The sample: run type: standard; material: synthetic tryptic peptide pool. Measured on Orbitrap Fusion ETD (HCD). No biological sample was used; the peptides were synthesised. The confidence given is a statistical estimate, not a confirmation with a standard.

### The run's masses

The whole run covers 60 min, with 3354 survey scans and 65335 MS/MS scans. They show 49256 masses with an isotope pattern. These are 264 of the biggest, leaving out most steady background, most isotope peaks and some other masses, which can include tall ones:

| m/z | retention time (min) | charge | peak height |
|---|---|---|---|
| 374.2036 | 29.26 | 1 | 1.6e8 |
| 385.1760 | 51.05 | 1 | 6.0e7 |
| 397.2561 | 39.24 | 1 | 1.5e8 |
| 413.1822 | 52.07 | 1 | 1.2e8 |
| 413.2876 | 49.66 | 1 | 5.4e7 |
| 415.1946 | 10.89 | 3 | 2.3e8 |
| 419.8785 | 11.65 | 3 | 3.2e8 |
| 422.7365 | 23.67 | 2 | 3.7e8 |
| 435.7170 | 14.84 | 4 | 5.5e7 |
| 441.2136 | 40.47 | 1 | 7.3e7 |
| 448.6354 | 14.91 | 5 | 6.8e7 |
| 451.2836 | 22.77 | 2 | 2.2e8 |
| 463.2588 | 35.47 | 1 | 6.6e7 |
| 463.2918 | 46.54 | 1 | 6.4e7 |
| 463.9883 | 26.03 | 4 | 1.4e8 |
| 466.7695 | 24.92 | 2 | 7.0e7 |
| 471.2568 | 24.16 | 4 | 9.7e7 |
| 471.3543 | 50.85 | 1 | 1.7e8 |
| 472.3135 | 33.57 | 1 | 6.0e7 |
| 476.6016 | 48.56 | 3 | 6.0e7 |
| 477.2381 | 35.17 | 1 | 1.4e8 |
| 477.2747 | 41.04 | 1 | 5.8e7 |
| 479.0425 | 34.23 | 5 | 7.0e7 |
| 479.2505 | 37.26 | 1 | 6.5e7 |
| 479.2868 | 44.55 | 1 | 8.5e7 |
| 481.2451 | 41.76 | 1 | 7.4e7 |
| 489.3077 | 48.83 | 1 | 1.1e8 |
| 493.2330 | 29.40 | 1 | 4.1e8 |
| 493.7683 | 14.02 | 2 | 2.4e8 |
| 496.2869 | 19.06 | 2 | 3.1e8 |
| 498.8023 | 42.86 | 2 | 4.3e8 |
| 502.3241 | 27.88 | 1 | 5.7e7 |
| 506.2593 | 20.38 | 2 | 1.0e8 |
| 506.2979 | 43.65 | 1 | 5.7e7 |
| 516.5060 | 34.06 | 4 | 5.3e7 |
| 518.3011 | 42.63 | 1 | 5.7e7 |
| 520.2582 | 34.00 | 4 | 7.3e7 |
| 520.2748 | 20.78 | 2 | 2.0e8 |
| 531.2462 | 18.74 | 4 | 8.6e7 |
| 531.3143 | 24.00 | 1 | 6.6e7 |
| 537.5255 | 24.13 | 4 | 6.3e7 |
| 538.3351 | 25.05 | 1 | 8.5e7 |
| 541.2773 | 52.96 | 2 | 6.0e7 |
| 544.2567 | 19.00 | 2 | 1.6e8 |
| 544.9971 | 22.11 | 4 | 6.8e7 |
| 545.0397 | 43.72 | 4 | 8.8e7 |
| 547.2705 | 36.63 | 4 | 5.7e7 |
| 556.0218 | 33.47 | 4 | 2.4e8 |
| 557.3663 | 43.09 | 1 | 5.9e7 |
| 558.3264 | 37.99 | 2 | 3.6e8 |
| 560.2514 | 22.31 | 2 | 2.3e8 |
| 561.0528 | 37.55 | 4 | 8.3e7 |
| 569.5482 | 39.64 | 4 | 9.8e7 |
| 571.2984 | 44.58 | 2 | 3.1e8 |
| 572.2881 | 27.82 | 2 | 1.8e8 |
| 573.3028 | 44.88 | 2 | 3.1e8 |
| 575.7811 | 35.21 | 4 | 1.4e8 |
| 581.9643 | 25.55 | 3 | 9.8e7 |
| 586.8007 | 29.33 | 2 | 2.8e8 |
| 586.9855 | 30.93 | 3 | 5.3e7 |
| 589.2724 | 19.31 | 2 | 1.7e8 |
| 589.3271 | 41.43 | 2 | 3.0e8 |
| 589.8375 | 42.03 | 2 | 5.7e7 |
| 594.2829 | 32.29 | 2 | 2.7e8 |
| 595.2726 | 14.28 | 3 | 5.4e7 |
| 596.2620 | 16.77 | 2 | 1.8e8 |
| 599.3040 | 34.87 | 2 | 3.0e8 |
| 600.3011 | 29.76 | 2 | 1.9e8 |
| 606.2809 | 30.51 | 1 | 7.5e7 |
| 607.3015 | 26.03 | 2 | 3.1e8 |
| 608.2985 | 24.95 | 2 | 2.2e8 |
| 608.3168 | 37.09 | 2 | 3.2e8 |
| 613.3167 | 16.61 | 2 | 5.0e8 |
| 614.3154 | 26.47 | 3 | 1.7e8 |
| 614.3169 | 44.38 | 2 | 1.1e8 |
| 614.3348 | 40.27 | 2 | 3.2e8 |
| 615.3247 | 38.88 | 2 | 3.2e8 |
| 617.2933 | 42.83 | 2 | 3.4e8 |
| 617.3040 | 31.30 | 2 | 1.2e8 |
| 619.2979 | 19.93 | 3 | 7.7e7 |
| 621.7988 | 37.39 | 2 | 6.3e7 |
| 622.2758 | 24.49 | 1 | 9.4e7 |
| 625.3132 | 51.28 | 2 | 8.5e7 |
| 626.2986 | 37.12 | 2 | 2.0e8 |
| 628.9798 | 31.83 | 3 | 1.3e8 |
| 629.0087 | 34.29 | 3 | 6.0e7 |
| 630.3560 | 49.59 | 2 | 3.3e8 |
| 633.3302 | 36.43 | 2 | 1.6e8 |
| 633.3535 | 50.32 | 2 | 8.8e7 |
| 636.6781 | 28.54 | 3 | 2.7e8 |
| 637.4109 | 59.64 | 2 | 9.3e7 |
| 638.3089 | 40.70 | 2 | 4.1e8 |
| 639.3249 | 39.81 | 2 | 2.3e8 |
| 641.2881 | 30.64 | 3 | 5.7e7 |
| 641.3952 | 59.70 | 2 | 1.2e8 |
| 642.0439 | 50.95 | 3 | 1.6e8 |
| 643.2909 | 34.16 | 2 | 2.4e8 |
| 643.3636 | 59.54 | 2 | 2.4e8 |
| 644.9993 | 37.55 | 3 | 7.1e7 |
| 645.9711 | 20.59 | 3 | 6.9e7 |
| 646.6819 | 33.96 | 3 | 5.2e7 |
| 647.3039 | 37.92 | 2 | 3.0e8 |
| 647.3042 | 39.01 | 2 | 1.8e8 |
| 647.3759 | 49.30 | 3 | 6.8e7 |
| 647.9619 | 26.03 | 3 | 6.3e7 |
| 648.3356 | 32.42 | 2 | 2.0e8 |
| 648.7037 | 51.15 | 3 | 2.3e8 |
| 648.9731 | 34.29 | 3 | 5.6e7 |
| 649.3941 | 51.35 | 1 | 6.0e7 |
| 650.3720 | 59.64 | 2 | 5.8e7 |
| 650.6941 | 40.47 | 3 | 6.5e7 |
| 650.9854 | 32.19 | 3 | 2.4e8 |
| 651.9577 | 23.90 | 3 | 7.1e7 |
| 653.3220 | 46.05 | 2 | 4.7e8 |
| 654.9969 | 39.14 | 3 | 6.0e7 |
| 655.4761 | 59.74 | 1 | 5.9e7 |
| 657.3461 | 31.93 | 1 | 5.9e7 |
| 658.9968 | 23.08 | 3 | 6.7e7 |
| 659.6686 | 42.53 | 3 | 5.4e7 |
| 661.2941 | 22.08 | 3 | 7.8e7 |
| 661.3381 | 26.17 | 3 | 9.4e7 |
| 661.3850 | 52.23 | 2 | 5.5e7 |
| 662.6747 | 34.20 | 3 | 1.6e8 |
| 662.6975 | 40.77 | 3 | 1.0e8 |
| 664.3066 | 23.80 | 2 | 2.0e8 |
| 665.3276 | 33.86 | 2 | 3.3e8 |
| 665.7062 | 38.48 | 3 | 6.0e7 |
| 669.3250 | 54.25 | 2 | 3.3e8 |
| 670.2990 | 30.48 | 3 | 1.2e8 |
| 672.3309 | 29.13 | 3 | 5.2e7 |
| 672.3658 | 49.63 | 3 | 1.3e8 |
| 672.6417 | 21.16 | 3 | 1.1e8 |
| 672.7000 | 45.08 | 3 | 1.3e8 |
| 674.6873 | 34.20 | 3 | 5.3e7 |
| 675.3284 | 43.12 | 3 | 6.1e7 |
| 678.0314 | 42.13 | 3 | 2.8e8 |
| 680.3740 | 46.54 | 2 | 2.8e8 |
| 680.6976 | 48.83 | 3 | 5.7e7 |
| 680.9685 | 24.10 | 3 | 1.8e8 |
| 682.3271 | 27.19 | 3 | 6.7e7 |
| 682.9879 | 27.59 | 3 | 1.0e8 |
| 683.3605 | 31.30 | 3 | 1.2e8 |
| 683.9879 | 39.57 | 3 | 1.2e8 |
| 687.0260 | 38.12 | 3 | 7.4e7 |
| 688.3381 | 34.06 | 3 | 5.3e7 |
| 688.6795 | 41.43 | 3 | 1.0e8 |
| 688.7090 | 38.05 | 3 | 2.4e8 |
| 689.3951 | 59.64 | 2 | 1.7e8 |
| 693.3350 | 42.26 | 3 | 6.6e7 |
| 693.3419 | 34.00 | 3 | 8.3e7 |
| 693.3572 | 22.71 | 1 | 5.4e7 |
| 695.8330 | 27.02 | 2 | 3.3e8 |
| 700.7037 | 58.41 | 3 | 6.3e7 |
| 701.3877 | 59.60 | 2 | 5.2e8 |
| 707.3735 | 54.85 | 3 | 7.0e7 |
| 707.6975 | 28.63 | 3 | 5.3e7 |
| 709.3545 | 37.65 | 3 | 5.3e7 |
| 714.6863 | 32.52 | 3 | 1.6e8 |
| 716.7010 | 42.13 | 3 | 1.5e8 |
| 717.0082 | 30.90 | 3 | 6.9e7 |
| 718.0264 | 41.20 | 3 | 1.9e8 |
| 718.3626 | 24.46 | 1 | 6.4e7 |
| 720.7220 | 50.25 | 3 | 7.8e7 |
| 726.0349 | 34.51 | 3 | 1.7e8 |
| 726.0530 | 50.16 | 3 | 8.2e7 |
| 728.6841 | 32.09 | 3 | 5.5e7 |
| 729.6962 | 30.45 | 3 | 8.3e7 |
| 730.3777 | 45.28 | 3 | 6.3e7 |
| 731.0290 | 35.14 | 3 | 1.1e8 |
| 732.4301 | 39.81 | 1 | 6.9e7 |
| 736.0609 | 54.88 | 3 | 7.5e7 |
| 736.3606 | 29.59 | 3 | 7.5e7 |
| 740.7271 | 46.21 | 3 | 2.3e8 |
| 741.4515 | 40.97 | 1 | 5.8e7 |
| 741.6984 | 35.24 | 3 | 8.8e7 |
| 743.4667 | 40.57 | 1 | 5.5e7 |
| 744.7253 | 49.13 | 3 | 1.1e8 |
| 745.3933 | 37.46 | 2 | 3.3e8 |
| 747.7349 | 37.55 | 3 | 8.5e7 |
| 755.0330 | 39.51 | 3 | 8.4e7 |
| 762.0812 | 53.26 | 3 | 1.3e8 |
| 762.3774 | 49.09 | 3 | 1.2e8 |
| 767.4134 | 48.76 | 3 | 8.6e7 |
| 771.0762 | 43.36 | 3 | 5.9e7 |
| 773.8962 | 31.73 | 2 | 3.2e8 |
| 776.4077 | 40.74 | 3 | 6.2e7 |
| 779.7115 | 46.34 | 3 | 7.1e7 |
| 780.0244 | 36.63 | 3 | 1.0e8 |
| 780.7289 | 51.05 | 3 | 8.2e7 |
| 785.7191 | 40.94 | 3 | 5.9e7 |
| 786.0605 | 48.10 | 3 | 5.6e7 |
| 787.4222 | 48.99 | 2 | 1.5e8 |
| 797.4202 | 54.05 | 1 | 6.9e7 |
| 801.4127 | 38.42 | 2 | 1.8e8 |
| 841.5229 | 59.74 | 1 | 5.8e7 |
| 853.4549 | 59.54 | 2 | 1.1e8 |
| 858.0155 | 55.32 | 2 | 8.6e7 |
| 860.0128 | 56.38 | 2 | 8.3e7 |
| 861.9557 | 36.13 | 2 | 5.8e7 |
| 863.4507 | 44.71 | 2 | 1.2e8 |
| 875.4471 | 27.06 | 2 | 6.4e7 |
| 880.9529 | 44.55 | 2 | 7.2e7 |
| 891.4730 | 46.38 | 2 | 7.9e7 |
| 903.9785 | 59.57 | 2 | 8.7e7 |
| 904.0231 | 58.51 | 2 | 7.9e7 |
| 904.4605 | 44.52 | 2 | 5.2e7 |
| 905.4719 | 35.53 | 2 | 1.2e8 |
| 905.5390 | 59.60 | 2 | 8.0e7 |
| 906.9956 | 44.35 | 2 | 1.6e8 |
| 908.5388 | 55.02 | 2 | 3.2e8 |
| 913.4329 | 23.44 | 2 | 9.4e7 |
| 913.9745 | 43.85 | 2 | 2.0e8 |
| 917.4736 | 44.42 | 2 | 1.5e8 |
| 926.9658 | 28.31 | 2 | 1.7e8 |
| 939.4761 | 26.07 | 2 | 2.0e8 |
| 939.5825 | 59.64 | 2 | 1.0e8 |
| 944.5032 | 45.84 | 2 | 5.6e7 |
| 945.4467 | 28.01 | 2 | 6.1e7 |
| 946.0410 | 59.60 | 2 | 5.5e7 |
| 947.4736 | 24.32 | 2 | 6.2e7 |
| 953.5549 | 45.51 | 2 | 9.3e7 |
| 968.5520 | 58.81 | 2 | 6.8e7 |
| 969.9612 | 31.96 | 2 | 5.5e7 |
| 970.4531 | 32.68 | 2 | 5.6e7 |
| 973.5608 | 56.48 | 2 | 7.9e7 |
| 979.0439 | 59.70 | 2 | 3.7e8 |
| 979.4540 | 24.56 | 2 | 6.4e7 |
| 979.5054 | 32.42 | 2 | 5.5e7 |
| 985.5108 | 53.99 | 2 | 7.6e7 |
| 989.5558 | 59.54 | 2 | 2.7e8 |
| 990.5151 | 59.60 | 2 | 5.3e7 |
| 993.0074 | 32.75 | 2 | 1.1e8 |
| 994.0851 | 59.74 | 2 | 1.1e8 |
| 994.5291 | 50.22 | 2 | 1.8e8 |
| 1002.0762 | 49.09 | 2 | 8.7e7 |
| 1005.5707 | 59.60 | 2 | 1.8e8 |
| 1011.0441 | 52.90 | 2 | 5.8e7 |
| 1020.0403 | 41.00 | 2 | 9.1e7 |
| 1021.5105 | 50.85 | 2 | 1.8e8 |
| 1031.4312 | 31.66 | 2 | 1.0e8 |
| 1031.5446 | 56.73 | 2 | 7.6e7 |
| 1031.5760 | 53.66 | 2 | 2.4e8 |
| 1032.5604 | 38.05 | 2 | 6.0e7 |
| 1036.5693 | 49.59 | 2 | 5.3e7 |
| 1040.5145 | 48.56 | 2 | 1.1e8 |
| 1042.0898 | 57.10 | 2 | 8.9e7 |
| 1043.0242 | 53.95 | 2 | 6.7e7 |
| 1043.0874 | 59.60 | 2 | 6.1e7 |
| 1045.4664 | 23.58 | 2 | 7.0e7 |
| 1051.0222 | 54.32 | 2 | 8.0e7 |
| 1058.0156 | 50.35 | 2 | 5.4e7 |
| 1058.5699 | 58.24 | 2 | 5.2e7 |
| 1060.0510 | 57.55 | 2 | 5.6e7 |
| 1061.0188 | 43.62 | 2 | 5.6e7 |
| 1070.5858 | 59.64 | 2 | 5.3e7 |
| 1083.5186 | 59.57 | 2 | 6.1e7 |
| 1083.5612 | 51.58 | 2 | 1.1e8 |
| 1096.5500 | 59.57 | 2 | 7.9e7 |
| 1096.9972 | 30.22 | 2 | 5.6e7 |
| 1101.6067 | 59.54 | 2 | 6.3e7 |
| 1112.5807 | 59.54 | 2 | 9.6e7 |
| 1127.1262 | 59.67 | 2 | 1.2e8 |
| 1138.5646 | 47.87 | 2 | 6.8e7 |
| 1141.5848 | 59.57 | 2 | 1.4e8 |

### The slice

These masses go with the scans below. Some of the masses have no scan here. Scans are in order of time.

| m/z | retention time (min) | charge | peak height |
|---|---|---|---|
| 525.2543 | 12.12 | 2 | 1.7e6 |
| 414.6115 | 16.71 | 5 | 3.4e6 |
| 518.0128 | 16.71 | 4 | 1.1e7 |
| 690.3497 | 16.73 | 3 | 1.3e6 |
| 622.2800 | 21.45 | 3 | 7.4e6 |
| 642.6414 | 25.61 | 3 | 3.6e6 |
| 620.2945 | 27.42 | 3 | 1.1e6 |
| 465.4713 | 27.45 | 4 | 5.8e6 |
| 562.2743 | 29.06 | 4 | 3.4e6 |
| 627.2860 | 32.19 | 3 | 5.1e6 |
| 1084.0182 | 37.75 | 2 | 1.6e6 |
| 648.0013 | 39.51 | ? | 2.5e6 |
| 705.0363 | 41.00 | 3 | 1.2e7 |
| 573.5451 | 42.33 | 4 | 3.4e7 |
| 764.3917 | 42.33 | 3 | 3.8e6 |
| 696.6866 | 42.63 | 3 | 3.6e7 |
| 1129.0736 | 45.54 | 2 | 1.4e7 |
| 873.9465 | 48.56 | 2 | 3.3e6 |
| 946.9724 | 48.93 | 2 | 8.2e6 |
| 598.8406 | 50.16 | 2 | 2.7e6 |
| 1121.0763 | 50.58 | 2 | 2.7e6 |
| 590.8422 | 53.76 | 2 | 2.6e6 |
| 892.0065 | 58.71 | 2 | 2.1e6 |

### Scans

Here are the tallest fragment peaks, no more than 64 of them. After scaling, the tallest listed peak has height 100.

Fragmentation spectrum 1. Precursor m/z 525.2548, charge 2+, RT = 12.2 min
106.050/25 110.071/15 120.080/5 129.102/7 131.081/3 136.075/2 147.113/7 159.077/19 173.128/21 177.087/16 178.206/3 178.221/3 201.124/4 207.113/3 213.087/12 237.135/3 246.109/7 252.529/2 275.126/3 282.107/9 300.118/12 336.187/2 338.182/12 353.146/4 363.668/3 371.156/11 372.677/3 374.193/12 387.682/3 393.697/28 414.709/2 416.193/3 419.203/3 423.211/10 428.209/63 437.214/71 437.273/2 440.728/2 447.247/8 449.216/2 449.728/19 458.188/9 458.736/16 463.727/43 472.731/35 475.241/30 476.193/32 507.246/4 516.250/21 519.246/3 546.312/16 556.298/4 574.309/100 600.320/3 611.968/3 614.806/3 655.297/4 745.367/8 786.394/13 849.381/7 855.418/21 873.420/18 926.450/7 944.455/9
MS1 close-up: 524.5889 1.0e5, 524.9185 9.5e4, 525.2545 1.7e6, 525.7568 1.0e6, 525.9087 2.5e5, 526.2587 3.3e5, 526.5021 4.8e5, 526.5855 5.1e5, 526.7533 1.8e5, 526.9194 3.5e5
Annotation:
106.050	y1
177.087	y2
476.193	y5
849.381	y8
201.124	b2
338.182	b3
475.241	b4
574.309	b5
336.187	b6 2+
786.394	b7
393.697	b7 2+
873.420	b8
437.214	b8 2+
944.455	b9
472.731	b9 2+
159.077	y2-H2O
246.109	y3-H2O
458.188	y5-H2O
416.193	y8-H2O 2+
556.298	b5-H2O
855.418	b8-H2O
428.209	b8-H2O 2+
926.450	b9-H2O
463.727	b9-H2O 2+
173.128	a2
447.247	a4
546.312	a5
516.250	p-H2O 2+
213.087	int. PD
237.135	int. HV
275.126	int. HH
282.107	int. PDS-H2O
300.118	int. PDS
371.156	int. PDSA
374.193	int. HHV
449.216	int. HVPD
110.071	Imm-H
Best hit: SLHHVPDSAS
Confidence: 99%

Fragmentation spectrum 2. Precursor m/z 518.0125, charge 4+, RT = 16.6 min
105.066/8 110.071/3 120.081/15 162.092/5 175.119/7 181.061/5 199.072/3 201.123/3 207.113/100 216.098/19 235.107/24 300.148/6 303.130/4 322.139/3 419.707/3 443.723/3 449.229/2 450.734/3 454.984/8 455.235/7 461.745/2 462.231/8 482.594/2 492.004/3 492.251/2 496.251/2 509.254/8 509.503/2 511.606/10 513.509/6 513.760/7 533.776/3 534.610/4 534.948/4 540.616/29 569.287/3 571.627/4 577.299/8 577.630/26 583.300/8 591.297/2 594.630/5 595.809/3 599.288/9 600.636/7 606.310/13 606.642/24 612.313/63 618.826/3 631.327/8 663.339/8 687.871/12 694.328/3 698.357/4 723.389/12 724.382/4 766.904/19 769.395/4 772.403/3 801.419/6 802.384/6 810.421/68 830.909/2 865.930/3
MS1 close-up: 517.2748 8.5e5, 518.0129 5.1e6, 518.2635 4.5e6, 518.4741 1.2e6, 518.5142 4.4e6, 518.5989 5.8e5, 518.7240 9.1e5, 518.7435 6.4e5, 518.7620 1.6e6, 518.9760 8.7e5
Annotation:
175.119	y1
462.231	y4
599.288	y5
300.148	y5 2+
698.357	y6
769.395	y7
449.229	y8 2+
595.809	y10 2+
631.327	y11 2+
687.871	y12 2+
723.389	y13 2+
482.594	y13 3+
766.904	y14 2+
511.606	y14 3+
810.421	y15 2+
540.616	y15 3+
583.300	y16 3+
612.313	y17 3+
496.251	y18 4+
235.107	b2
322.139	b3
801.419	y15-H2O 2+
865.930	y16-NH3 2+
509.254	b10-H2O 2+
207.113	a2
513.509	p-H2O 4+
513.760	p-NH3 4+
216.098	int. SQ
303.130	int. SQS
110.071	Imm-H
120.081	Imm-F
Best hit: SFSQSSALARHQAVHTADR
Confidence: 99%

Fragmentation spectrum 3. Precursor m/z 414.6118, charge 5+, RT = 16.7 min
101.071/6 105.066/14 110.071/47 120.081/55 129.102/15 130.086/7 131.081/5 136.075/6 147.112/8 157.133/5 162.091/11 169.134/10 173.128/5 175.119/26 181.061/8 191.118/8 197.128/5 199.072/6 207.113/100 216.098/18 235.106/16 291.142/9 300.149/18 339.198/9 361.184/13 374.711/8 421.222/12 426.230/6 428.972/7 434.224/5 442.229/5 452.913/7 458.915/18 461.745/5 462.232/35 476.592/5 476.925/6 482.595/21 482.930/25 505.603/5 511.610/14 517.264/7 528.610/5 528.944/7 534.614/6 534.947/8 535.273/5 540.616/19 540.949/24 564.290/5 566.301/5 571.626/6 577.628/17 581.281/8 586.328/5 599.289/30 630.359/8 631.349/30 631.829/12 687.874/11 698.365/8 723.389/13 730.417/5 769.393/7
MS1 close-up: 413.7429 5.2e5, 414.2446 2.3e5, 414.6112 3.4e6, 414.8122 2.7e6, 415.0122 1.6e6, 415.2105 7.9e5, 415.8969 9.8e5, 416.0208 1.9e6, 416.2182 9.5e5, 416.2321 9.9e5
Same neutral mass as scan 2, in a different charge state and at about the same time. Shared peaks include scan 2's y5 2+, y6, y7, y12 2+, y13 2+, y13 3+, y14 3+ and y15 3+.
Annotation:
175.119	y1
361.184	y3
462.232	y4
599.289	y5
300.149	y5 2+
698.365	y6
769.393	y7
421.222	y11 3+
687.874	y12 2+
458.915	y12 3+
723.389	y13 2+
482.595	y13 3+
511.610	y14 3+
540.616	y15 3+
235.106	b2
434.224	b12 3+
581.281	y5-H2O
291.142	y5-H2O 2+
207.113	a2
216.098	int. SQ
101.071	Imm-Q
110.071	Imm-H
120.081	Imm-F
482.930	y13 3+ iso1
540.949	y15 3+ iso1
Best hit: SFSQSSALARHQAVHTADR
Confidence: 99%

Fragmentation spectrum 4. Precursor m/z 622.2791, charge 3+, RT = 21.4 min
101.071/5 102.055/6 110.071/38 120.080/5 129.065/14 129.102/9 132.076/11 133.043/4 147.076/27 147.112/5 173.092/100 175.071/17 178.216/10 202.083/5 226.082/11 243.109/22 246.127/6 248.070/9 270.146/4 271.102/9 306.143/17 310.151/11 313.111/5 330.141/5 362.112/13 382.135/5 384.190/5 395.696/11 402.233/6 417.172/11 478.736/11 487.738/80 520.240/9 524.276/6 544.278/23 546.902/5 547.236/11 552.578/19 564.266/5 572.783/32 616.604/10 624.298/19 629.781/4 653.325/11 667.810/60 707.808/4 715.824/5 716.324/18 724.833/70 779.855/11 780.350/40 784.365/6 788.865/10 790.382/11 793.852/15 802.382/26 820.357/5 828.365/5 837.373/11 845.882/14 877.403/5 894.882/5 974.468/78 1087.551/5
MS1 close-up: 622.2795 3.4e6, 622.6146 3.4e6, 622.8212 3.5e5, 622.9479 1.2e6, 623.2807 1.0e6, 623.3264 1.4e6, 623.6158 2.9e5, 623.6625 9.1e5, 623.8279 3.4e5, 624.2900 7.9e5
Annotation:
173.092	y2
310.151	y3
524.276	y5
653.325	y6
790.382	y7
395.696	y7 2+
974.468	y9
487.738	y9 2+
1087.551	y10
544.278	y10 2+
624.298	y11 2+
667.810	y12 2+
724.833	y13 2+
788.865	y14 2+
845.882	y15 2+
564.266	y15 3+
175.071	b2
417.172	b4
478.736	y9-H2O 2+
715.824	y13-H2O 2+
716.324	y13-NH3 2+
779.855	y14-H2O 2+
780.350	y14-NH3 2+
837.373	y15-NH3 2+
271.102	b3-H2O
147.076	a2
616.604	p-NH3 3+
202.083	int. SN
243.109	int. NQ
248.070	int. SC(+57.02)
330.141	int. SNQ
362.112	int. NSC(+57.02)
101.071	Imm-Q
102.055	Imm-E
110.071	Imm-H
133.043	Imm-C(cam)
Best hit: SSNQNSC(+57.02)LPSHELTHPG
Confidence: 99%

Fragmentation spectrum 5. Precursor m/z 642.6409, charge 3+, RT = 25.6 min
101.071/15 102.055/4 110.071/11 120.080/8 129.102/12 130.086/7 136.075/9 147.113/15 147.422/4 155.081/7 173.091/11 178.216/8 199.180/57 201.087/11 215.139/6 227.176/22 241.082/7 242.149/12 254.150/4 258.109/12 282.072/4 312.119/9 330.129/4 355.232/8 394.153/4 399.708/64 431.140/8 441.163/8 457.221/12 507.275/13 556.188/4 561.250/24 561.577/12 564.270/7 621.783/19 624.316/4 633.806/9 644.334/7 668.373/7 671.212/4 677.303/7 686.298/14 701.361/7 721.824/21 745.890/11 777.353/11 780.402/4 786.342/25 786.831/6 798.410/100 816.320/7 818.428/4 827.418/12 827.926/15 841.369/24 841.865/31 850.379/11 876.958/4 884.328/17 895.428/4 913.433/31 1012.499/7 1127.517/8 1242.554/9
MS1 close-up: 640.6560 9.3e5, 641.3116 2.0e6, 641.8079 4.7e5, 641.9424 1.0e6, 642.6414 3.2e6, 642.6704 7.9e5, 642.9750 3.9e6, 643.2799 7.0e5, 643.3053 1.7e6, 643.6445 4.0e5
Annotation:
147.113	y1
507.275	y5
644.334	y6
701.361	y7
798.410	y8
399.708	y8 2+
913.433	y9
457.221	y9 2+
1012.499	y10
1127.517	y11
564.270	y11 2+
1242.554	y12
621.783	y12 2+
686.298	y13 2+
721.824	y14 2+
786.342	y15 2+
850.379	y16 2+
227.176	b2
355.232	b3
129.102	y1-H2O
130.086	y1-NH3
780.402	y8-H2O
895.428	y9-H2O
677.303	y13-H2O 2+
841.369	y16-H2O 2+
841.865	y16-NH3 2+
199.180	a2
155.081	int. PG
173.091	int. EA-CO
201.087	int. EA
242.149	int. LQ
258.109	int. QE
312.119	int. EAE-H2O
330.129	int. EAE
431.140	int. AEDD
101.071	Imm-Q
102.055	Imm-E
110.071	Imm-H
786.831	y15 2+ iso1
Best hit: LLQEAEDDVDPGHSSSVK
Confidence: 99%

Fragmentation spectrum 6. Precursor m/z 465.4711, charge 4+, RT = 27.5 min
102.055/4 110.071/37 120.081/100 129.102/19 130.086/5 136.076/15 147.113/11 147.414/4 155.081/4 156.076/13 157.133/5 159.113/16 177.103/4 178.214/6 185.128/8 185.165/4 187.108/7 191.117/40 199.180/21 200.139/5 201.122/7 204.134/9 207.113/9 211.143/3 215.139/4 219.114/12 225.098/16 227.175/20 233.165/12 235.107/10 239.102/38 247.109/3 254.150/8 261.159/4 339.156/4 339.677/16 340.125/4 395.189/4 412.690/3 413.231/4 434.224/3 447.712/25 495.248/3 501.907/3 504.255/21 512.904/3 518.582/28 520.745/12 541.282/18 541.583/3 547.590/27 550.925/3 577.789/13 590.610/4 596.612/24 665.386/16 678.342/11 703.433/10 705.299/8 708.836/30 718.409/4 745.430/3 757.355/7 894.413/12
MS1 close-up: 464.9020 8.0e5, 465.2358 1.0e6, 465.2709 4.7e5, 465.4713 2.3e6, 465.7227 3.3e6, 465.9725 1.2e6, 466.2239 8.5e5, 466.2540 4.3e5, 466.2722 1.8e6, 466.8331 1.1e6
Annotation:
156.076	y1
413.231	y3
207.113	y3 2+
541.282	y4
678.342	y5
339.677	y5 2+
894.413	y7
447.712	y7 2+
504.255	y8 2+
577.789	y9 2+
708.836	y11 2+
518.582	y12 3+
547.590	y13 3+
596.612	y14 3+
219.114	b2
705.299	b6
395.189	y6-H2O 2+
495.248	y8-H2O 2+
191.117	a2
201.122	int. LS
225.098	int. SH
233.165	int. FL-CO
235.107	int. FS
261.159	int. FL
340.125	int. SHD
102.055	Imm-E
110.071	Imm-H
120.081	Imm-F
Best hit: AFSHDFFLSEHQRTH
Confidence: 99%

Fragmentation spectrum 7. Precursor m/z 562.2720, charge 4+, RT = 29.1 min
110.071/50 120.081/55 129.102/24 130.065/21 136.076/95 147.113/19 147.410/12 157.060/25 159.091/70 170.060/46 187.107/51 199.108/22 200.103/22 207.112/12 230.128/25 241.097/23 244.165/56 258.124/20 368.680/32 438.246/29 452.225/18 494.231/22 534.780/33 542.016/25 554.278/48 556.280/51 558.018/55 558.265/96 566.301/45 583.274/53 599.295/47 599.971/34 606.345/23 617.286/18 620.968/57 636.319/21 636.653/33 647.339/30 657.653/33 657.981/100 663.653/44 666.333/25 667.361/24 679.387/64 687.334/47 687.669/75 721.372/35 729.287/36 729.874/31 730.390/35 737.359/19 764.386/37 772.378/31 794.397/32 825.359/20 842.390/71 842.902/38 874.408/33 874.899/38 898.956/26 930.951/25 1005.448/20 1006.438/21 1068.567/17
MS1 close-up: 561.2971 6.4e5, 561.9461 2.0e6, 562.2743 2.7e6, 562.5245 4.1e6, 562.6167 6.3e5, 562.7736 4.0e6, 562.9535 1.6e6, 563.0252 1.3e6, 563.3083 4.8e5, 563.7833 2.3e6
Annotation:
452.225	y3
599.295	y4
368.680	y5 2+
494.231	y7 2+
772.378	y12 2+
874.408	y14 2+
583.274	y14 3+
930.951	y15 2+
620.968	y15 3+
663.653	y16 3+
258.124	b2
687.334	b12 2+
898.956	y15-CH4SO 2+
230.128	a2
558.018	p-NH3 4+
110.071	Imm-H
120.081	Imm-F
136.076	Imm-Y
159.091	Imm-W
558.265	p-NH3 4+ iso1
874.899	y14 2+ iso1
Best hit: WAQLGM(+15.99)ALTRDNHHFYNR
Confidence: 99%

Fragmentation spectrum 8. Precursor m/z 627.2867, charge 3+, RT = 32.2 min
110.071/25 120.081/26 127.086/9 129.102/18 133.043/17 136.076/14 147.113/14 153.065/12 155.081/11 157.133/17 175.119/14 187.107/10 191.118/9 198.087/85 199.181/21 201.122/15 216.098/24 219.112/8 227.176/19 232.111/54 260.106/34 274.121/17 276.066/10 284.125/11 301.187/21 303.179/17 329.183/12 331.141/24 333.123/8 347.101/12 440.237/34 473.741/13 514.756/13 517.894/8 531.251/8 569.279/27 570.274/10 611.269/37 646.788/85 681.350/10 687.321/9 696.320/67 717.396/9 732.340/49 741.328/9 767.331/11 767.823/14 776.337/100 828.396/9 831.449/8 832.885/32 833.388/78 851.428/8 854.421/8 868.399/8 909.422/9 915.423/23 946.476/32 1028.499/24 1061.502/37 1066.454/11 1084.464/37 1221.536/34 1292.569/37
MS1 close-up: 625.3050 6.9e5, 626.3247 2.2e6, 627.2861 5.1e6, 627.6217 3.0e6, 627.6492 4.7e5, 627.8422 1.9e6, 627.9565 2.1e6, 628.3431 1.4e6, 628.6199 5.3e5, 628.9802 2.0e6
Annotation:
175.119	y1
303.179	y2
440.237	y3
569.279	y4
732.340	y5
833.388	y6
946.476	y7
473.741	y7 2+
1061.502	y8
531.251	y8 2+
1221.536	y9
611.269	y9 2+
1292.569	y10
646.788	y10 2+
696.320	y11 2+
776.337	y12 2+
832.885	y13 2+
868.399	y14 2+
216.098	b3
329.183	b4
687.321	y11-H2O 2+
767.331	y12-H2O 2+
767.823	y12-NH3 2+
198.087	b3-H2O
570.274	b6-H2O
301.187	a4
232.111	int. C(+57.02)V-CO
260.106	int. C(+57.02)V
274.121	int. LC(+57.02)
276.066	int. C(+57.02)D
331.141	int. C(+57.02)VA
347.101	int. AC(+57.02)D
110.071	Imm-H
133.043	Imm-C(cam)
136.076	Imm-Y
Best hit: GSALC(+57.02)VAC(+57.02)DLTYEHQR
Confidence: 99%

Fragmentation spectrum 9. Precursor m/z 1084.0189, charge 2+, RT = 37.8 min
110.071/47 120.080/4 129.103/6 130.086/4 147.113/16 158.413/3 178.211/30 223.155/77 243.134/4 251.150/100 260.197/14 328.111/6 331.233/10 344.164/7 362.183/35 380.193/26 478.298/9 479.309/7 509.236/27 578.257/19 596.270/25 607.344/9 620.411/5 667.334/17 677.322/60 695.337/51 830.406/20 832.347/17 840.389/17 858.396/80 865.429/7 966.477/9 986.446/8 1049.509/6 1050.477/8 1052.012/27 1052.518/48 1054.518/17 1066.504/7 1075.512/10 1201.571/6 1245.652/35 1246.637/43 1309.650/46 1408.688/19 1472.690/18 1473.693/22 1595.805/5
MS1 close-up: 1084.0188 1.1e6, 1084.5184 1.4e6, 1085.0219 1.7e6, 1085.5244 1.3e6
Annotation:
147.113	y1
260.197	y2
331.233	y3
478.298	y4
607.344	y5
865.429	y7
966.477	y8
1472.690	y12
251.150	b2
380.193	b3
509.236	b4
596.270	b5
695.337	b6
858.396	b7
1054.518	b9
129.103	y1-H2O
130.086	y1-NH3
1049.509	y9-CH4SO
1408.688	y12-CH4SO
362.183	b3-H2O
578.257	b5-H2O
677.322	b6-H2O
840.389	b7-H2O
223.155	a2
667.334	a6
830.406	a7
1052.012	p-CH4SO 2+
1075.512	p-NH3 2+
243.134	int. LE
344.164	int. PVM(+15.99)
110.071	Imm-H
120.080	Imm-F
1052.518	p-CH4SO 2+ iso1
1473.693	y12 iso1
Best hit: HLEESVYPVM(+15.99)TEEEFALK
Confidence: 99%

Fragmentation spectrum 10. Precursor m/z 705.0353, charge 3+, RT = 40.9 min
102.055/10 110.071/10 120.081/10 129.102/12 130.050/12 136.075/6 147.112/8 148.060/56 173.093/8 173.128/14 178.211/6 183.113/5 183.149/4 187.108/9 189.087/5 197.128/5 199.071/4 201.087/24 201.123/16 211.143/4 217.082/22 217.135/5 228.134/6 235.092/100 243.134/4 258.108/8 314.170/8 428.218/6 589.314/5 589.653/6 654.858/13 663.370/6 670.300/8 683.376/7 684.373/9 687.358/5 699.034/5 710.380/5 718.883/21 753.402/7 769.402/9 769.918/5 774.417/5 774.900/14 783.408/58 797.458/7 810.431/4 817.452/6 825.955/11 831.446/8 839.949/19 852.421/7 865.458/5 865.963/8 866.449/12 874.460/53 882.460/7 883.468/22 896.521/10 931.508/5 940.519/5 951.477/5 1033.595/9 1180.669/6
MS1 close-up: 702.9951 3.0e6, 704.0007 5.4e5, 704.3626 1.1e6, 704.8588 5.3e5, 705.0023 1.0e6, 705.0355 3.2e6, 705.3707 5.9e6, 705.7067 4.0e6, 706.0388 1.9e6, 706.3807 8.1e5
Annotation:
148.060	y1
235.092	y2
201.087	b2
314.170	b3
428.218	b4
684.373	b6
797.458	b7
896.521	b8
1033.595	b9
1180.669	b10
654.858	b11 2+
718.883	b12 2+
783.408	b13 2+
839.949	b14 2+
883.468	b15 2+
130.050	y1-H2O
217.082	y2-H2O
710.380	b12-NH3 2+
774.417	b13-H2O 2+
774.900	b13-NH3 2+
831.446	b14-NH3 2+
874.460	b15-H2O 2+
931.508	b16-NH3 2+
173.093	a2
699.034	p-H2O 3+
173.128	int. LS-CO
183.113	int. LS-H2O
201.123	int. LS
228.134	int. LN
243.134	int. EL
258.108	int. QE
102.055	Imm-E
110.071	Imm-H
120.081	Imm-F
Best hit: AELNKQIVHFQQELSLSE
Confidence: 99%

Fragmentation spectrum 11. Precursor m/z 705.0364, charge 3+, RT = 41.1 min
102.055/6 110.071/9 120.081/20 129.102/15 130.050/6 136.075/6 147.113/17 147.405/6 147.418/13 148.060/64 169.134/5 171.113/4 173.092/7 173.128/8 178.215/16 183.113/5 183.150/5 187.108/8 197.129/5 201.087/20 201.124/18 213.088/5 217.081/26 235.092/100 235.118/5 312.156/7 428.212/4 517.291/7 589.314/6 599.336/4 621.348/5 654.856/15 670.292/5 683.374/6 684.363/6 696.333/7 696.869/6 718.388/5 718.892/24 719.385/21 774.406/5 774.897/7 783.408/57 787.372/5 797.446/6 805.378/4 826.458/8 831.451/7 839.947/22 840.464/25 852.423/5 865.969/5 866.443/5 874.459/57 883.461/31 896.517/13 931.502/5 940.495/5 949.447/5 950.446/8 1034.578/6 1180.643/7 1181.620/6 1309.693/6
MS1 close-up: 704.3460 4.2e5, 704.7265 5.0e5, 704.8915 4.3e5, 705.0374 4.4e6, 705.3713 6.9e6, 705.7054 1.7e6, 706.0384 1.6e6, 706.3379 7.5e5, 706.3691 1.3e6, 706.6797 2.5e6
Same precursor as scan 10 and at about the same time. The peaks in common include scan 10's b10, b11 2+, b12 2+, b13 2+, b14 2+, b15 2+, y1 and y2.
Annotation:
148.060	y1
235.092	y2
201.087	b2
428.212	b4
684.363	b6
797.446	b7
896.517	b8
517.291	b9 2+
1180.643	b10
654.856	b11 2+
718.892	b12 2+
783.408	b13 2+
839.947	b14 2+
883.461	b15 2+
130.050	y1-H2O
217.081	y2-H2O
787.372	y7-H2O
774.406	b13-H2O 2+
774.897	b13-NH3 2+
874.459	b15-H2O 2+
931.502	b16-NH3 2+
173.092	a2
173.128	int. LS-CO
183.113	int. LS-H2O
201.124	int. LS
102.055	Imm-E
110.071	Imm-H
120.081	Imm-F
719.385	b12 2+ iso1
Best hit: AELNKQIVHFQQELSLSE
Confidence: 99%

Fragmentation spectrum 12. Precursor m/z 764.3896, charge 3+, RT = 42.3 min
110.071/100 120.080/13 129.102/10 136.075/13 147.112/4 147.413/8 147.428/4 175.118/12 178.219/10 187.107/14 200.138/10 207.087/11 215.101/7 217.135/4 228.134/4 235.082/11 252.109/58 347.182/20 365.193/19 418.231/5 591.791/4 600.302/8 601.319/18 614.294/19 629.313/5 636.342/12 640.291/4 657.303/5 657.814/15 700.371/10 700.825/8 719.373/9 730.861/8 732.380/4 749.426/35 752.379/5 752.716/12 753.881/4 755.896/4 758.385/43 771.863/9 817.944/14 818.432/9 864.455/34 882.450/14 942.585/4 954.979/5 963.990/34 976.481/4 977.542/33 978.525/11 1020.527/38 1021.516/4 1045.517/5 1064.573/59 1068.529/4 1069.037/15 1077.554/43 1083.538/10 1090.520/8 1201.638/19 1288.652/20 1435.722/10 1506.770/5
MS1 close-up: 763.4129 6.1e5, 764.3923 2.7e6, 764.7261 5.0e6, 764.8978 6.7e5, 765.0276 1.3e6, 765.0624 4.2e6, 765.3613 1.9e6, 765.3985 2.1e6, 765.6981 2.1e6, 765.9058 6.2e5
Annotation:
175.118	y1
636.342	y5
749.426	y6
864.455	y7
977.542	y8
1064.573	y9
1201.638	y10
601.319	y10 2+
1288.652	y11
1435.722	y12
1506.770	y13
753.881	y13 2+
817.944	y14 2+
882.450	y15 2+
963.990	y16 2+
1020.527	y17 2+
1077.554	y18 2+
252.109	b2
365.193	b3
657.303	b5
1090.520	b9
614.294	b10 2+
657.814	b11 2+
771.863	b13 2+
954.979	y16-H2O 2+
1068.529	y18-H2O 2+
1069.037	y18-NH3 2+
235.082	b2-NH3
347.182	b3-H2O
976.481	b17-H2O 2+
758.385	p-H2O 3+
200.138	int. KA
228.134	int. NI
110.071	Imm-H
120.080	Imm-F
136.075	Imm-Y
818.432	y14 2+ iso1
Best hit: HNIYEKAFSHSLDLNSIFR
Confidence: 99%

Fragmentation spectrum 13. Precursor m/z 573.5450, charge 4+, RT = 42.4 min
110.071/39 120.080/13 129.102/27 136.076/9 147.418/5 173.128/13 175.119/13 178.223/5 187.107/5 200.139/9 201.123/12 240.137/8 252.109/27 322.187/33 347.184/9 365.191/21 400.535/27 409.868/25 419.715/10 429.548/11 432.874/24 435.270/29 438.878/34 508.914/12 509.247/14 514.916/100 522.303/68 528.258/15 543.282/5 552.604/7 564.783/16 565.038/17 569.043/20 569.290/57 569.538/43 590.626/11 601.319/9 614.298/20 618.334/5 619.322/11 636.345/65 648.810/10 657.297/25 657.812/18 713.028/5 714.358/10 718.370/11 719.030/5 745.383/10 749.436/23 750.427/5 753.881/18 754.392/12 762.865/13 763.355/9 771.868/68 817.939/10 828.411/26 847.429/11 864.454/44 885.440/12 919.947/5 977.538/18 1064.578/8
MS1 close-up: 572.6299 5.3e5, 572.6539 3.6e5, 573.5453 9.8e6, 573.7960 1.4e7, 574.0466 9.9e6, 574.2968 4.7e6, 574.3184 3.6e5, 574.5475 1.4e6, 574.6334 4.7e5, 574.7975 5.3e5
The same neutral mass as scan 12, in a different charge state and at about the same time. Shared peaks include scan 12's y5, y6, y7, y8, y9, y10 2+, y13 2+ and y14 2+.
Annotation:
175.119	y1
322.187	y2
435.270	y3
522.303	y4
636.345	y5
749.436	y6
864.454	y7
977.538	y8
1064.578	y9
601.319	y10 2+
718.370	y12 2+
753.881	y13 2+
817.939	y14 2+
252.109	b2
365.191	b3
528.258	b4
657.297	b5
614.298	b10 2+
409.868	b10 3+
657.812	b11 2+
438.878	b11 3+
714.358	b12 2+
771.868	b13 2+
514.916	b13 3+
828.411	b14 2+
552.604	b14 3+
885.440	b15 2+
590.626	b15 3+
618.334	y5-H2O
619.322	y5-NH3
847.429	y7-NH3
347.184	b3-H2O
419.715	b7-H2O 2+
648.810	b11-H2O 2+
762.865	b13-H2O 2+
763.355	b13-NH3 2+
919.947	b16-H2O 2+
569.043	p-H2O 4+
569.290	p-NH3 4+
173.128	int. SL-CO
200.139	int. KA
201.123	int. SL
110.071	Imm-H
120.080	Imm-F
136.076	Imm-Y
569.538	p-NH3 4+ iso1
750.427	y6 iso1
754.392	y13 2+ iso1
Best hit: HNIYEKAFSHSLDLNSIFR
Confidence: 99%

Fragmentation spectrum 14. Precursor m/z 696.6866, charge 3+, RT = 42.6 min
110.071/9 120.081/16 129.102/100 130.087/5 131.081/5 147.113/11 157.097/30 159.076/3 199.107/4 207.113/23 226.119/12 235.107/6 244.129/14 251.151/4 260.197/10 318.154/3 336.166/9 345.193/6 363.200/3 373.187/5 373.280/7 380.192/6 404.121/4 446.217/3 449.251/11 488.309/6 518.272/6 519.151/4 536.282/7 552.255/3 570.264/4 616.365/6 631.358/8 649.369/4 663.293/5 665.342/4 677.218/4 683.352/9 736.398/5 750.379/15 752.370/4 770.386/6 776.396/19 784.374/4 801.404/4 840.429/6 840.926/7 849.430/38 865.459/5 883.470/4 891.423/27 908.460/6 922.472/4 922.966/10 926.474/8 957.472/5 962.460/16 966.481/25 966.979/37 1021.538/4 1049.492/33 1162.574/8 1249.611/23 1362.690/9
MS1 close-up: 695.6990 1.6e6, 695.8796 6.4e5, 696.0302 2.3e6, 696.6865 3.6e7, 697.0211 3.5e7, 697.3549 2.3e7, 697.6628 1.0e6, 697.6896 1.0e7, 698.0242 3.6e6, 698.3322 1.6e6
Annotation:
147.113	y1
260.197	y2
373.280	y3
488.309	y4
616.365	y5
776.396	y6
891.423	y7
446.217	y7 2+
962.460	y8
1049.492	y9
1162.574	y10
1249.611	y11
1362.690	y12
750.379	y13 2+
849.430	y15 2+
922.966	y16 2+
966.481	y17 2+
157.097	b2
244.129	b3
926.474	b9
130.087	y1-NH3
380.192	y6-NH3 2+
840.429	y15-H2O 2+
957.472	y17-H2O 2+
226.119	b3-H2O
373.187	b4-H2O
908.460	b9-H2O
1021.538	b10-H2O
129.102	a2
131.081	int. SA-CO
159.076	int. SA
199.107	int. PT
207.113	int. SF-CO
235.107	int. SF
251.151	int. HL
318.154	int. PTH-H2O
336.166	int. PTH
404.121	int. DC(+57.02)Q
449.251	int. PTHL
519.151	int. DC(+57.02)QD
536.282	int. PTHLS
649.369	int. PTHLSI
110.071	Imm-H
120.081	Imm-F
840.926	y15-H2O 2+ iso1
966.979	y17 2+ iso1
Best hit: GVSFPTHLSISADC(+57.02)QDLLK
Confidence: 99%

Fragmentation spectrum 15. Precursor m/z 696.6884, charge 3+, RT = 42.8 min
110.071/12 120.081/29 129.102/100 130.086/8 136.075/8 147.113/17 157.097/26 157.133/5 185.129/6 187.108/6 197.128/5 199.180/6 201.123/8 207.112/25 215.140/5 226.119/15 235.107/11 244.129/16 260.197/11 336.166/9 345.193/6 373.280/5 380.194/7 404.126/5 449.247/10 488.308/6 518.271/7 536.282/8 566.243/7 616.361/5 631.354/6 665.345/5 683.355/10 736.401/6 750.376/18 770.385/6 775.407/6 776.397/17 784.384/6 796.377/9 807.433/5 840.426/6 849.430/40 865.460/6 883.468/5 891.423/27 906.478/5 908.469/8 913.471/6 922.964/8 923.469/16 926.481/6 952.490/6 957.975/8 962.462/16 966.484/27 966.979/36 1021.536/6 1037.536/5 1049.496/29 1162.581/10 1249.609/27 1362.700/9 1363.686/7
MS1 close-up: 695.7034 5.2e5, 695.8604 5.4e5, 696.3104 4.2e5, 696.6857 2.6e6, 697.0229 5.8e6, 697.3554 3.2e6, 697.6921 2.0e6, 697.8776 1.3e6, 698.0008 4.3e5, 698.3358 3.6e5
The same precursor as scan 14 and at about the same time. Shared peaks include scan 14's y9, y10, y11, y12, y13 2+, y15 2+, y16 2+ and y17 2+.
Annotation:
147.113	y1
260.197	y2
373.280	y3
488.308	y4
616.361	y5
776.397	y6
891.423	y7
962.462	y8
1049.496	y9
1162.581	y10
1249.609	y11
1362.700	y12
750.376	y13 2+
849.430	y15 2+
922.964	y16 2+
966.484	y17 2+
157.097	b2
244.129	b3
926.481	b9
130.086	y1-NH3
840.426	y15-H2O 2+
957.975	y17-NH3 2+
226.119	b3-H2O
908.469	b9-H2O
129.102	a2
187.108	int. VS
201.123	int. LS
207.112	int. SF-CO
235.107	int. SF
336.166	int. PTH
404.126	int. DC(+57.02)Q
449.247	int. PTHL
536.282	int. PTHLS
110.071	Imm-H
120.081	Imm-F
923.469	y16 2+ iso1
966.979	y17 2+ iso1
1363.686	y12 iso1
Best hit: GVSFPTHLSISADC(+57.02)QDLLK
Confidence: 99%

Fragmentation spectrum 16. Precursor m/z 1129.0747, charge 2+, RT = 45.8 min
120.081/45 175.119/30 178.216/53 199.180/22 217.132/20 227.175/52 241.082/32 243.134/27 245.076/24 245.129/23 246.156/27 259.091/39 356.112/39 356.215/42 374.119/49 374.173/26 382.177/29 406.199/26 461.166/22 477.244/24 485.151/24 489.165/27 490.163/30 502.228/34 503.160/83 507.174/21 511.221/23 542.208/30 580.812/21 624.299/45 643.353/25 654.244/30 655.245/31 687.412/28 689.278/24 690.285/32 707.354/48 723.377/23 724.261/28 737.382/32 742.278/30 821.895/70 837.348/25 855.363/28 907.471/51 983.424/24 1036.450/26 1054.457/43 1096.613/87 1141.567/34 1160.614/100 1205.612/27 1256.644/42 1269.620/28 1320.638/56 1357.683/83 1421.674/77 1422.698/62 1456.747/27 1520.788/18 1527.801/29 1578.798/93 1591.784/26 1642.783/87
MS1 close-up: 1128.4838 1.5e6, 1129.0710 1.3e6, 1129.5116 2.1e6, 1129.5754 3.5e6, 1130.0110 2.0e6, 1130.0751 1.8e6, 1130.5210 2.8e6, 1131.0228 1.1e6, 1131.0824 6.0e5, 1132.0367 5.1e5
Annotation:
175.119	y1
246.156	y2
687.412	y6
1160.614	y10
580.812	y10 2+
1320.638	y11
1421.674	y12
1520.788	y13
1591.784	y14
227.175	b2
356.215	b3
737.382	b6
1096.613	y10-CH4SO
1256.644	y11-CH4SO
1357.683	y12-CH4SO
1456.747	y13-CH4SO
1527.801	y14-CH4SO
199.180	a2
382.177	int. YFA
406.199	int. LEY
511.221	int. EYFA
120.081	Imm-F
1422.698	y12 iso1
Best hit: ILEYFAVTC(+57.02)PM(+15.99)TQSLQIAR
Confidence: 99%
Apparently also in the isolation window: EDEEIPFEQSFSIGM(+15.99)SQIR, charge 2, m/z 1129.51; its peaks: b2 245.076, b3 374.119, b4 503.160, y6 707.354, y8 907.471, y10 1141.567, y11 1269.620, y14 1642.783

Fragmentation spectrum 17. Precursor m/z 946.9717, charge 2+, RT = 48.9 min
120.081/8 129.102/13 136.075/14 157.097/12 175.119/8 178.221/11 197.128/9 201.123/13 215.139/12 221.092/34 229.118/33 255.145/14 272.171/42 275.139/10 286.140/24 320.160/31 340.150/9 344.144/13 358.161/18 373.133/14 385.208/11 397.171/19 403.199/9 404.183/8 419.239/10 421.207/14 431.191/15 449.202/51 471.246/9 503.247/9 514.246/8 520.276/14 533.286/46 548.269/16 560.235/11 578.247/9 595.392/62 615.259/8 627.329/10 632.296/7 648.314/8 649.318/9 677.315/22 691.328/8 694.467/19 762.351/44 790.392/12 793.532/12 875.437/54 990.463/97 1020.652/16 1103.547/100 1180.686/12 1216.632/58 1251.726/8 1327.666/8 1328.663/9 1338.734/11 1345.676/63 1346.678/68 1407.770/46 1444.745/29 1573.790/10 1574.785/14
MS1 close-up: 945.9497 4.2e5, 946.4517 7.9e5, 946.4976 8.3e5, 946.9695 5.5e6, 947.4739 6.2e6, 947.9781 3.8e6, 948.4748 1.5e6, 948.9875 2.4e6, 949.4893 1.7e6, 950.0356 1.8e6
Annotation:
175.119	y1
272.171	y2
419.239	y3
533.286	y4
648.314	y5
762.351	y6
875.437	y7
990.463	y8
1103.547	y9
1216.632	y10
1345.676	y11
1444.745	y12
1573.790	y13
221.092	b2
320.160	b3
449.202	b4
548.269	b5
677.315	b6
790.392	b7
255.145	y2-NH3
1327.666	y11-H2O
1328.663	y11-NH3
431.191	b4-H2O
421.207	a4
520.276	a5
649.318	a6
129.102	int. GV-CO
157.097	int. GV
201.123	int. VE-CO
229.118	int. VE
286.140	int. GVE
340.150	int. EVE-H2O
358.161	int. EVE
385.208	int. GVEV
471.246	int. EVEI
120.081	Imm-F
136.075	Imm-Y
1346.678	y11 iso1
1574.785	y13 iso1
Best hit: YGVEVEIIDINDNFPR
Confidence: 99%

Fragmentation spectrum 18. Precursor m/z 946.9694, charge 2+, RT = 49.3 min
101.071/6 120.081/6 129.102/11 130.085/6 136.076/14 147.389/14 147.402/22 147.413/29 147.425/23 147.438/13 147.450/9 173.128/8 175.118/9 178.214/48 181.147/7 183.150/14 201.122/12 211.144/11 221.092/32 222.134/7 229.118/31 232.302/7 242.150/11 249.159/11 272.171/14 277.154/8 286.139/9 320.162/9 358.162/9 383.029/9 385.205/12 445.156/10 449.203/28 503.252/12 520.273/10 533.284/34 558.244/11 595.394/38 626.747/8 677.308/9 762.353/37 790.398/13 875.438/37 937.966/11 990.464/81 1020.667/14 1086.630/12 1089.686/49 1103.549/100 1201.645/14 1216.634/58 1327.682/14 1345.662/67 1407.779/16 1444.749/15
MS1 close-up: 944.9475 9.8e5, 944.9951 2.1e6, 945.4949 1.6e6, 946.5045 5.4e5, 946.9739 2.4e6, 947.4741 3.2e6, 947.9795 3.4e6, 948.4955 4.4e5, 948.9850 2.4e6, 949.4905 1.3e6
Same precursor as scan 17 and at about the same time. Shared peaks include scan 17's y2, y4, y6, y7, y8, y9, y10 and y12.
Annotation:
175.118	y1
272.171	y2
533.284	y4
762.353	y6
875.438	y7
990.464	y8
1103.549	y9
1216.634	y10
1444.749	y12
221.092	b2
320.162	b3
449.203	b4
677.308	b6
790.398	b7
937.966	p-H2O 2+
201.122	int. VE-CO
229.118	int. VE
286.139	int. GVE
358.162	int. EVE
385.205	int. GVEV
120.081	Imm-F
136.076	Imm-Y
Best hit: YGVEVEIIDINDNFPR
Confidence: 90%

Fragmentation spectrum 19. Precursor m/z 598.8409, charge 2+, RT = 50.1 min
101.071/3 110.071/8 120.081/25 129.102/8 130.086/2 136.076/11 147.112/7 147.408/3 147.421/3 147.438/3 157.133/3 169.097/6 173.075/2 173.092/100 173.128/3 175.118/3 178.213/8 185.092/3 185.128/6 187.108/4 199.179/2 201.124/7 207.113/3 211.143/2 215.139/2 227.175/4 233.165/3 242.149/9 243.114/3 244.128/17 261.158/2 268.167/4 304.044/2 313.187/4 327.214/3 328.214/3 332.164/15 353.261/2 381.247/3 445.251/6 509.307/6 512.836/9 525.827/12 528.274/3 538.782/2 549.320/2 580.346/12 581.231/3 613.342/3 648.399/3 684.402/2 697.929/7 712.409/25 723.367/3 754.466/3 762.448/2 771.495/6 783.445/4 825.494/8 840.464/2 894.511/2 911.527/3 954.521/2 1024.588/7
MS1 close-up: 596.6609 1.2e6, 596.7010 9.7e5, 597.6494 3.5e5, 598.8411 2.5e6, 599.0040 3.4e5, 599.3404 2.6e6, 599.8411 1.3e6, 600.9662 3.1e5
Annotation:
173.092	y2
244.128	y3
185.128	b2
332.164	b3
445.251	b4
613.342	b6
712.409	b7
825.494	b8
1024.588	b10
268.167	b3-CH4SO
381.247	b4-CH4SO
157.133	a2
169.097	int. PA
211.143	int. LP
242.149	int. LQ
313.187	int. LQA
509.307	int. PAVLQ
580.346	int. PAVLQA
101.071	Imm-Q
Best hit: ALM(+15.99)LPAVLQAPG
Confidence: 99%

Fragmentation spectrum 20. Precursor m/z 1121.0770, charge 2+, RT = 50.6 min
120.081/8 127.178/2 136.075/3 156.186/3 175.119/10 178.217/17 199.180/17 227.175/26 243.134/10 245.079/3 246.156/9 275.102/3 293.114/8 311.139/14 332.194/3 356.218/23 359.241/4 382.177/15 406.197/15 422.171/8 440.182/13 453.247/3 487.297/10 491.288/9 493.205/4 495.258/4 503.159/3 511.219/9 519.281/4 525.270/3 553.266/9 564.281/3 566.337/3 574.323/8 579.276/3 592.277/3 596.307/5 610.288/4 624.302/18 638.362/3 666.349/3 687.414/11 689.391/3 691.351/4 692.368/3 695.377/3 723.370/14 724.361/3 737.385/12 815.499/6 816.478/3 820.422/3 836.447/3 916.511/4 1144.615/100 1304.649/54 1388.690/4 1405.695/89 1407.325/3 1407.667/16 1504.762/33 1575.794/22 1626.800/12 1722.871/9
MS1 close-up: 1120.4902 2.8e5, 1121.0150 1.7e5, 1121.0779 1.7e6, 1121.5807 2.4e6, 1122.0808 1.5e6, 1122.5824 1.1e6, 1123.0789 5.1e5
Relative to scan 16, the neutral mass is about 16.00 Da lighter. Shared peaks include scan 16's b2, b3, b6, y1, y2 and y6. Shifted by that mass: scan 16's y10 to 1144.615, y11 to 1304.649, y12 to 1405.695, y13 to 1504.762, y14 to 1575.794.
Annotation:
175.119	y1
246.156	y2
359.241	y3
487.297	y4
687.414	y6
916.511	y8
1144.615	y10
1304.649	y11
1405.695	y12
1504.762	y13
1575.794	y14
1722.871	y15
227.175	b2
356.218	b3
519.281	b4
666.349	b5
737.385	b6
836.447	b7
199.180	a2
491.288	a4
638.362	a5
243.134	int. LE
275.102	int. EY-H2O
293.114	int. EY
311.139	int. YF
382.177	int. YFA
406.197	int. LEY
422.171	int. EYF-H2O
440.182	int. EYF
511.219	int. EYFA
553.266	int. LEYF
120.081	Imm-F
136.075	Imm-Y
Best hit: ILEYFAVTC(+57.02)PMTQSLQIAR
Confidence: 99%

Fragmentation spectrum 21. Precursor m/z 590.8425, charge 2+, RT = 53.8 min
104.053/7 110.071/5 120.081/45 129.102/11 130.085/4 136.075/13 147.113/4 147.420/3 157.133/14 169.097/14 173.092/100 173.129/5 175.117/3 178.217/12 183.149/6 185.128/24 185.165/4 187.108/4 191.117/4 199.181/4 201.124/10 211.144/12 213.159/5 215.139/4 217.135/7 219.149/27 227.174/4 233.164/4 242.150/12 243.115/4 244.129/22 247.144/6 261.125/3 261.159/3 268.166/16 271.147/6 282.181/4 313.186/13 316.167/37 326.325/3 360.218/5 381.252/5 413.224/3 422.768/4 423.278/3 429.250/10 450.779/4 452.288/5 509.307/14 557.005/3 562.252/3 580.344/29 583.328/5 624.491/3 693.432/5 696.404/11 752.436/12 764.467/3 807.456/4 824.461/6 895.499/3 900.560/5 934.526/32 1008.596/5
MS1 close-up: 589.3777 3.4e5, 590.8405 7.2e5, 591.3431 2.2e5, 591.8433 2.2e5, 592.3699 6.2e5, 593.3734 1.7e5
Against scan 19, this peptide measures about 16.00 Da lighter. Recurring here: scan 19's b2, y2 and y3. Shifted by that mass: that scan's b3 to 316.167, b4 to 429.250, b7 to 696.404, b10 to 1008.596.
Annotation:
173.092	y2
244.129	y3
752.436	y8
185.128	b2
316.167	b3
429.250	b4
696.404	b7
1008.596	b10
157.133	a2
268.166	int. PAV
282.181	int. LPA
313.186	int. LQA
381.252	int. LPAV
413.224	int. MLPA
509.307	int. PAVLQ
580.344	int. PAVLQA
104.053	Imm-M
Best hit: ALMLPAVLQAPG
Confidence: 98%

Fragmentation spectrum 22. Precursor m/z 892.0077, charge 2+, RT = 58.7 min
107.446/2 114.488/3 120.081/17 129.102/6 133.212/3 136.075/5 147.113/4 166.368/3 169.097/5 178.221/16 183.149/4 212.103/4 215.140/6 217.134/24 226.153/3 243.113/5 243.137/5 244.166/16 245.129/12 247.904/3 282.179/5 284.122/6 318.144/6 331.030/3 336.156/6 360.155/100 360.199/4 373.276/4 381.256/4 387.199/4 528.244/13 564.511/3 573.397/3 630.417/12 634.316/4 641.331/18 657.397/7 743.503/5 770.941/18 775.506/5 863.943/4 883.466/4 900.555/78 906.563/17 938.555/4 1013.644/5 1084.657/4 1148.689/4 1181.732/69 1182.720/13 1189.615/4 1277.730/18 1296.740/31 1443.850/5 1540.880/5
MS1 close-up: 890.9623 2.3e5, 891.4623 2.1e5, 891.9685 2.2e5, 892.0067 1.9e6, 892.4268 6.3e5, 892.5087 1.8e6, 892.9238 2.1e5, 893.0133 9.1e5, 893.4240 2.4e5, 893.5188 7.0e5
Annotation:
147.113	y1
244.166	y2
900.555	y8
1013.644	y9
1084.657	y10
1181.732	y11
1296.740	y12
1443.850	y13
1540.880	y14
770.941	y14 2+
243.137	b2
883.466	b8
129.102	y1-H2O
226.153	y2-H2O
215.140	a2
169.097	int. PA
217.134	int. PF-CO
245.129	int. PF
282.179	int. PAI
284.122	int. DPA
360.155	int. PFD
381.256	int. PLLG
528.244	int. PFDPA
641.331	int. PFDPAI
657.397	int. PLLGIY
120.081	Imm-F
136.075	Imm-Y
1182.720	y11 iso1
Best hit: EIPFDPAIPLLGIYPK
Confidence: 99%

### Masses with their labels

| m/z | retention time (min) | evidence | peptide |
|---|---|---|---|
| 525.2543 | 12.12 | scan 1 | SLHHVPDSAS |
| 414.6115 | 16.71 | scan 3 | SFSQSSALARHQAVHTADR |
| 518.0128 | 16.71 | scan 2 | SFSQSSALARHQAVHTADR |
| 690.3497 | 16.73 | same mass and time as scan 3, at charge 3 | SFSQSSALARHQAVHTADR |
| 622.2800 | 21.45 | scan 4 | SSNQNSC(+57.02)LPSHELTHPG |
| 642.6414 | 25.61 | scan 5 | LLQEAEDDVDPGHSSSVK |
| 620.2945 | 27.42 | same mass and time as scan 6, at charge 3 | AFSHDFFLSEHQRTH |
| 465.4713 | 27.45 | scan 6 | AFSHDFFLSEHQRTH |
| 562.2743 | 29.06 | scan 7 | WAQLGM(+15.99)ALTRDNHHFYNR |
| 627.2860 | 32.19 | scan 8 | GSALC(+57.02)VAC(+57.02)DLTYEHQR |
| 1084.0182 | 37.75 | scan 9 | HLEESVYPVM(+15.99)TEEEFALK |
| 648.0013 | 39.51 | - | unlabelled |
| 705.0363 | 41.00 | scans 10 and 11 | AELNKQIVHFQQELSLSE |
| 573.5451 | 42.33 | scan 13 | HNIYEKAFSHSLDLNSIFR |
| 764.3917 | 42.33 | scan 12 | HNIYEKAFSHSLDLNSIFR |
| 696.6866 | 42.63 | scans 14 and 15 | GVSFPTHLSISADC(+57.02)QDLLK |
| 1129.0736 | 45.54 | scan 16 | ILEYFAVTC(+57.02)PM(+15.99)TQSLQIAR |
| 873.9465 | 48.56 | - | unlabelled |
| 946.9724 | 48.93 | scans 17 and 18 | YGVEVEIIDINDNFPR |
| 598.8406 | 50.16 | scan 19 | ALM(+15.99)LPAVLQAPG |
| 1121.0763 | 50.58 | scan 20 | ILEYFAVTC(+57.02)PMTQSLQIAR |
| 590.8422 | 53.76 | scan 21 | ALMLPAVLQAPG |
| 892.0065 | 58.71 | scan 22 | EIPFDPAIPLLGIYPK |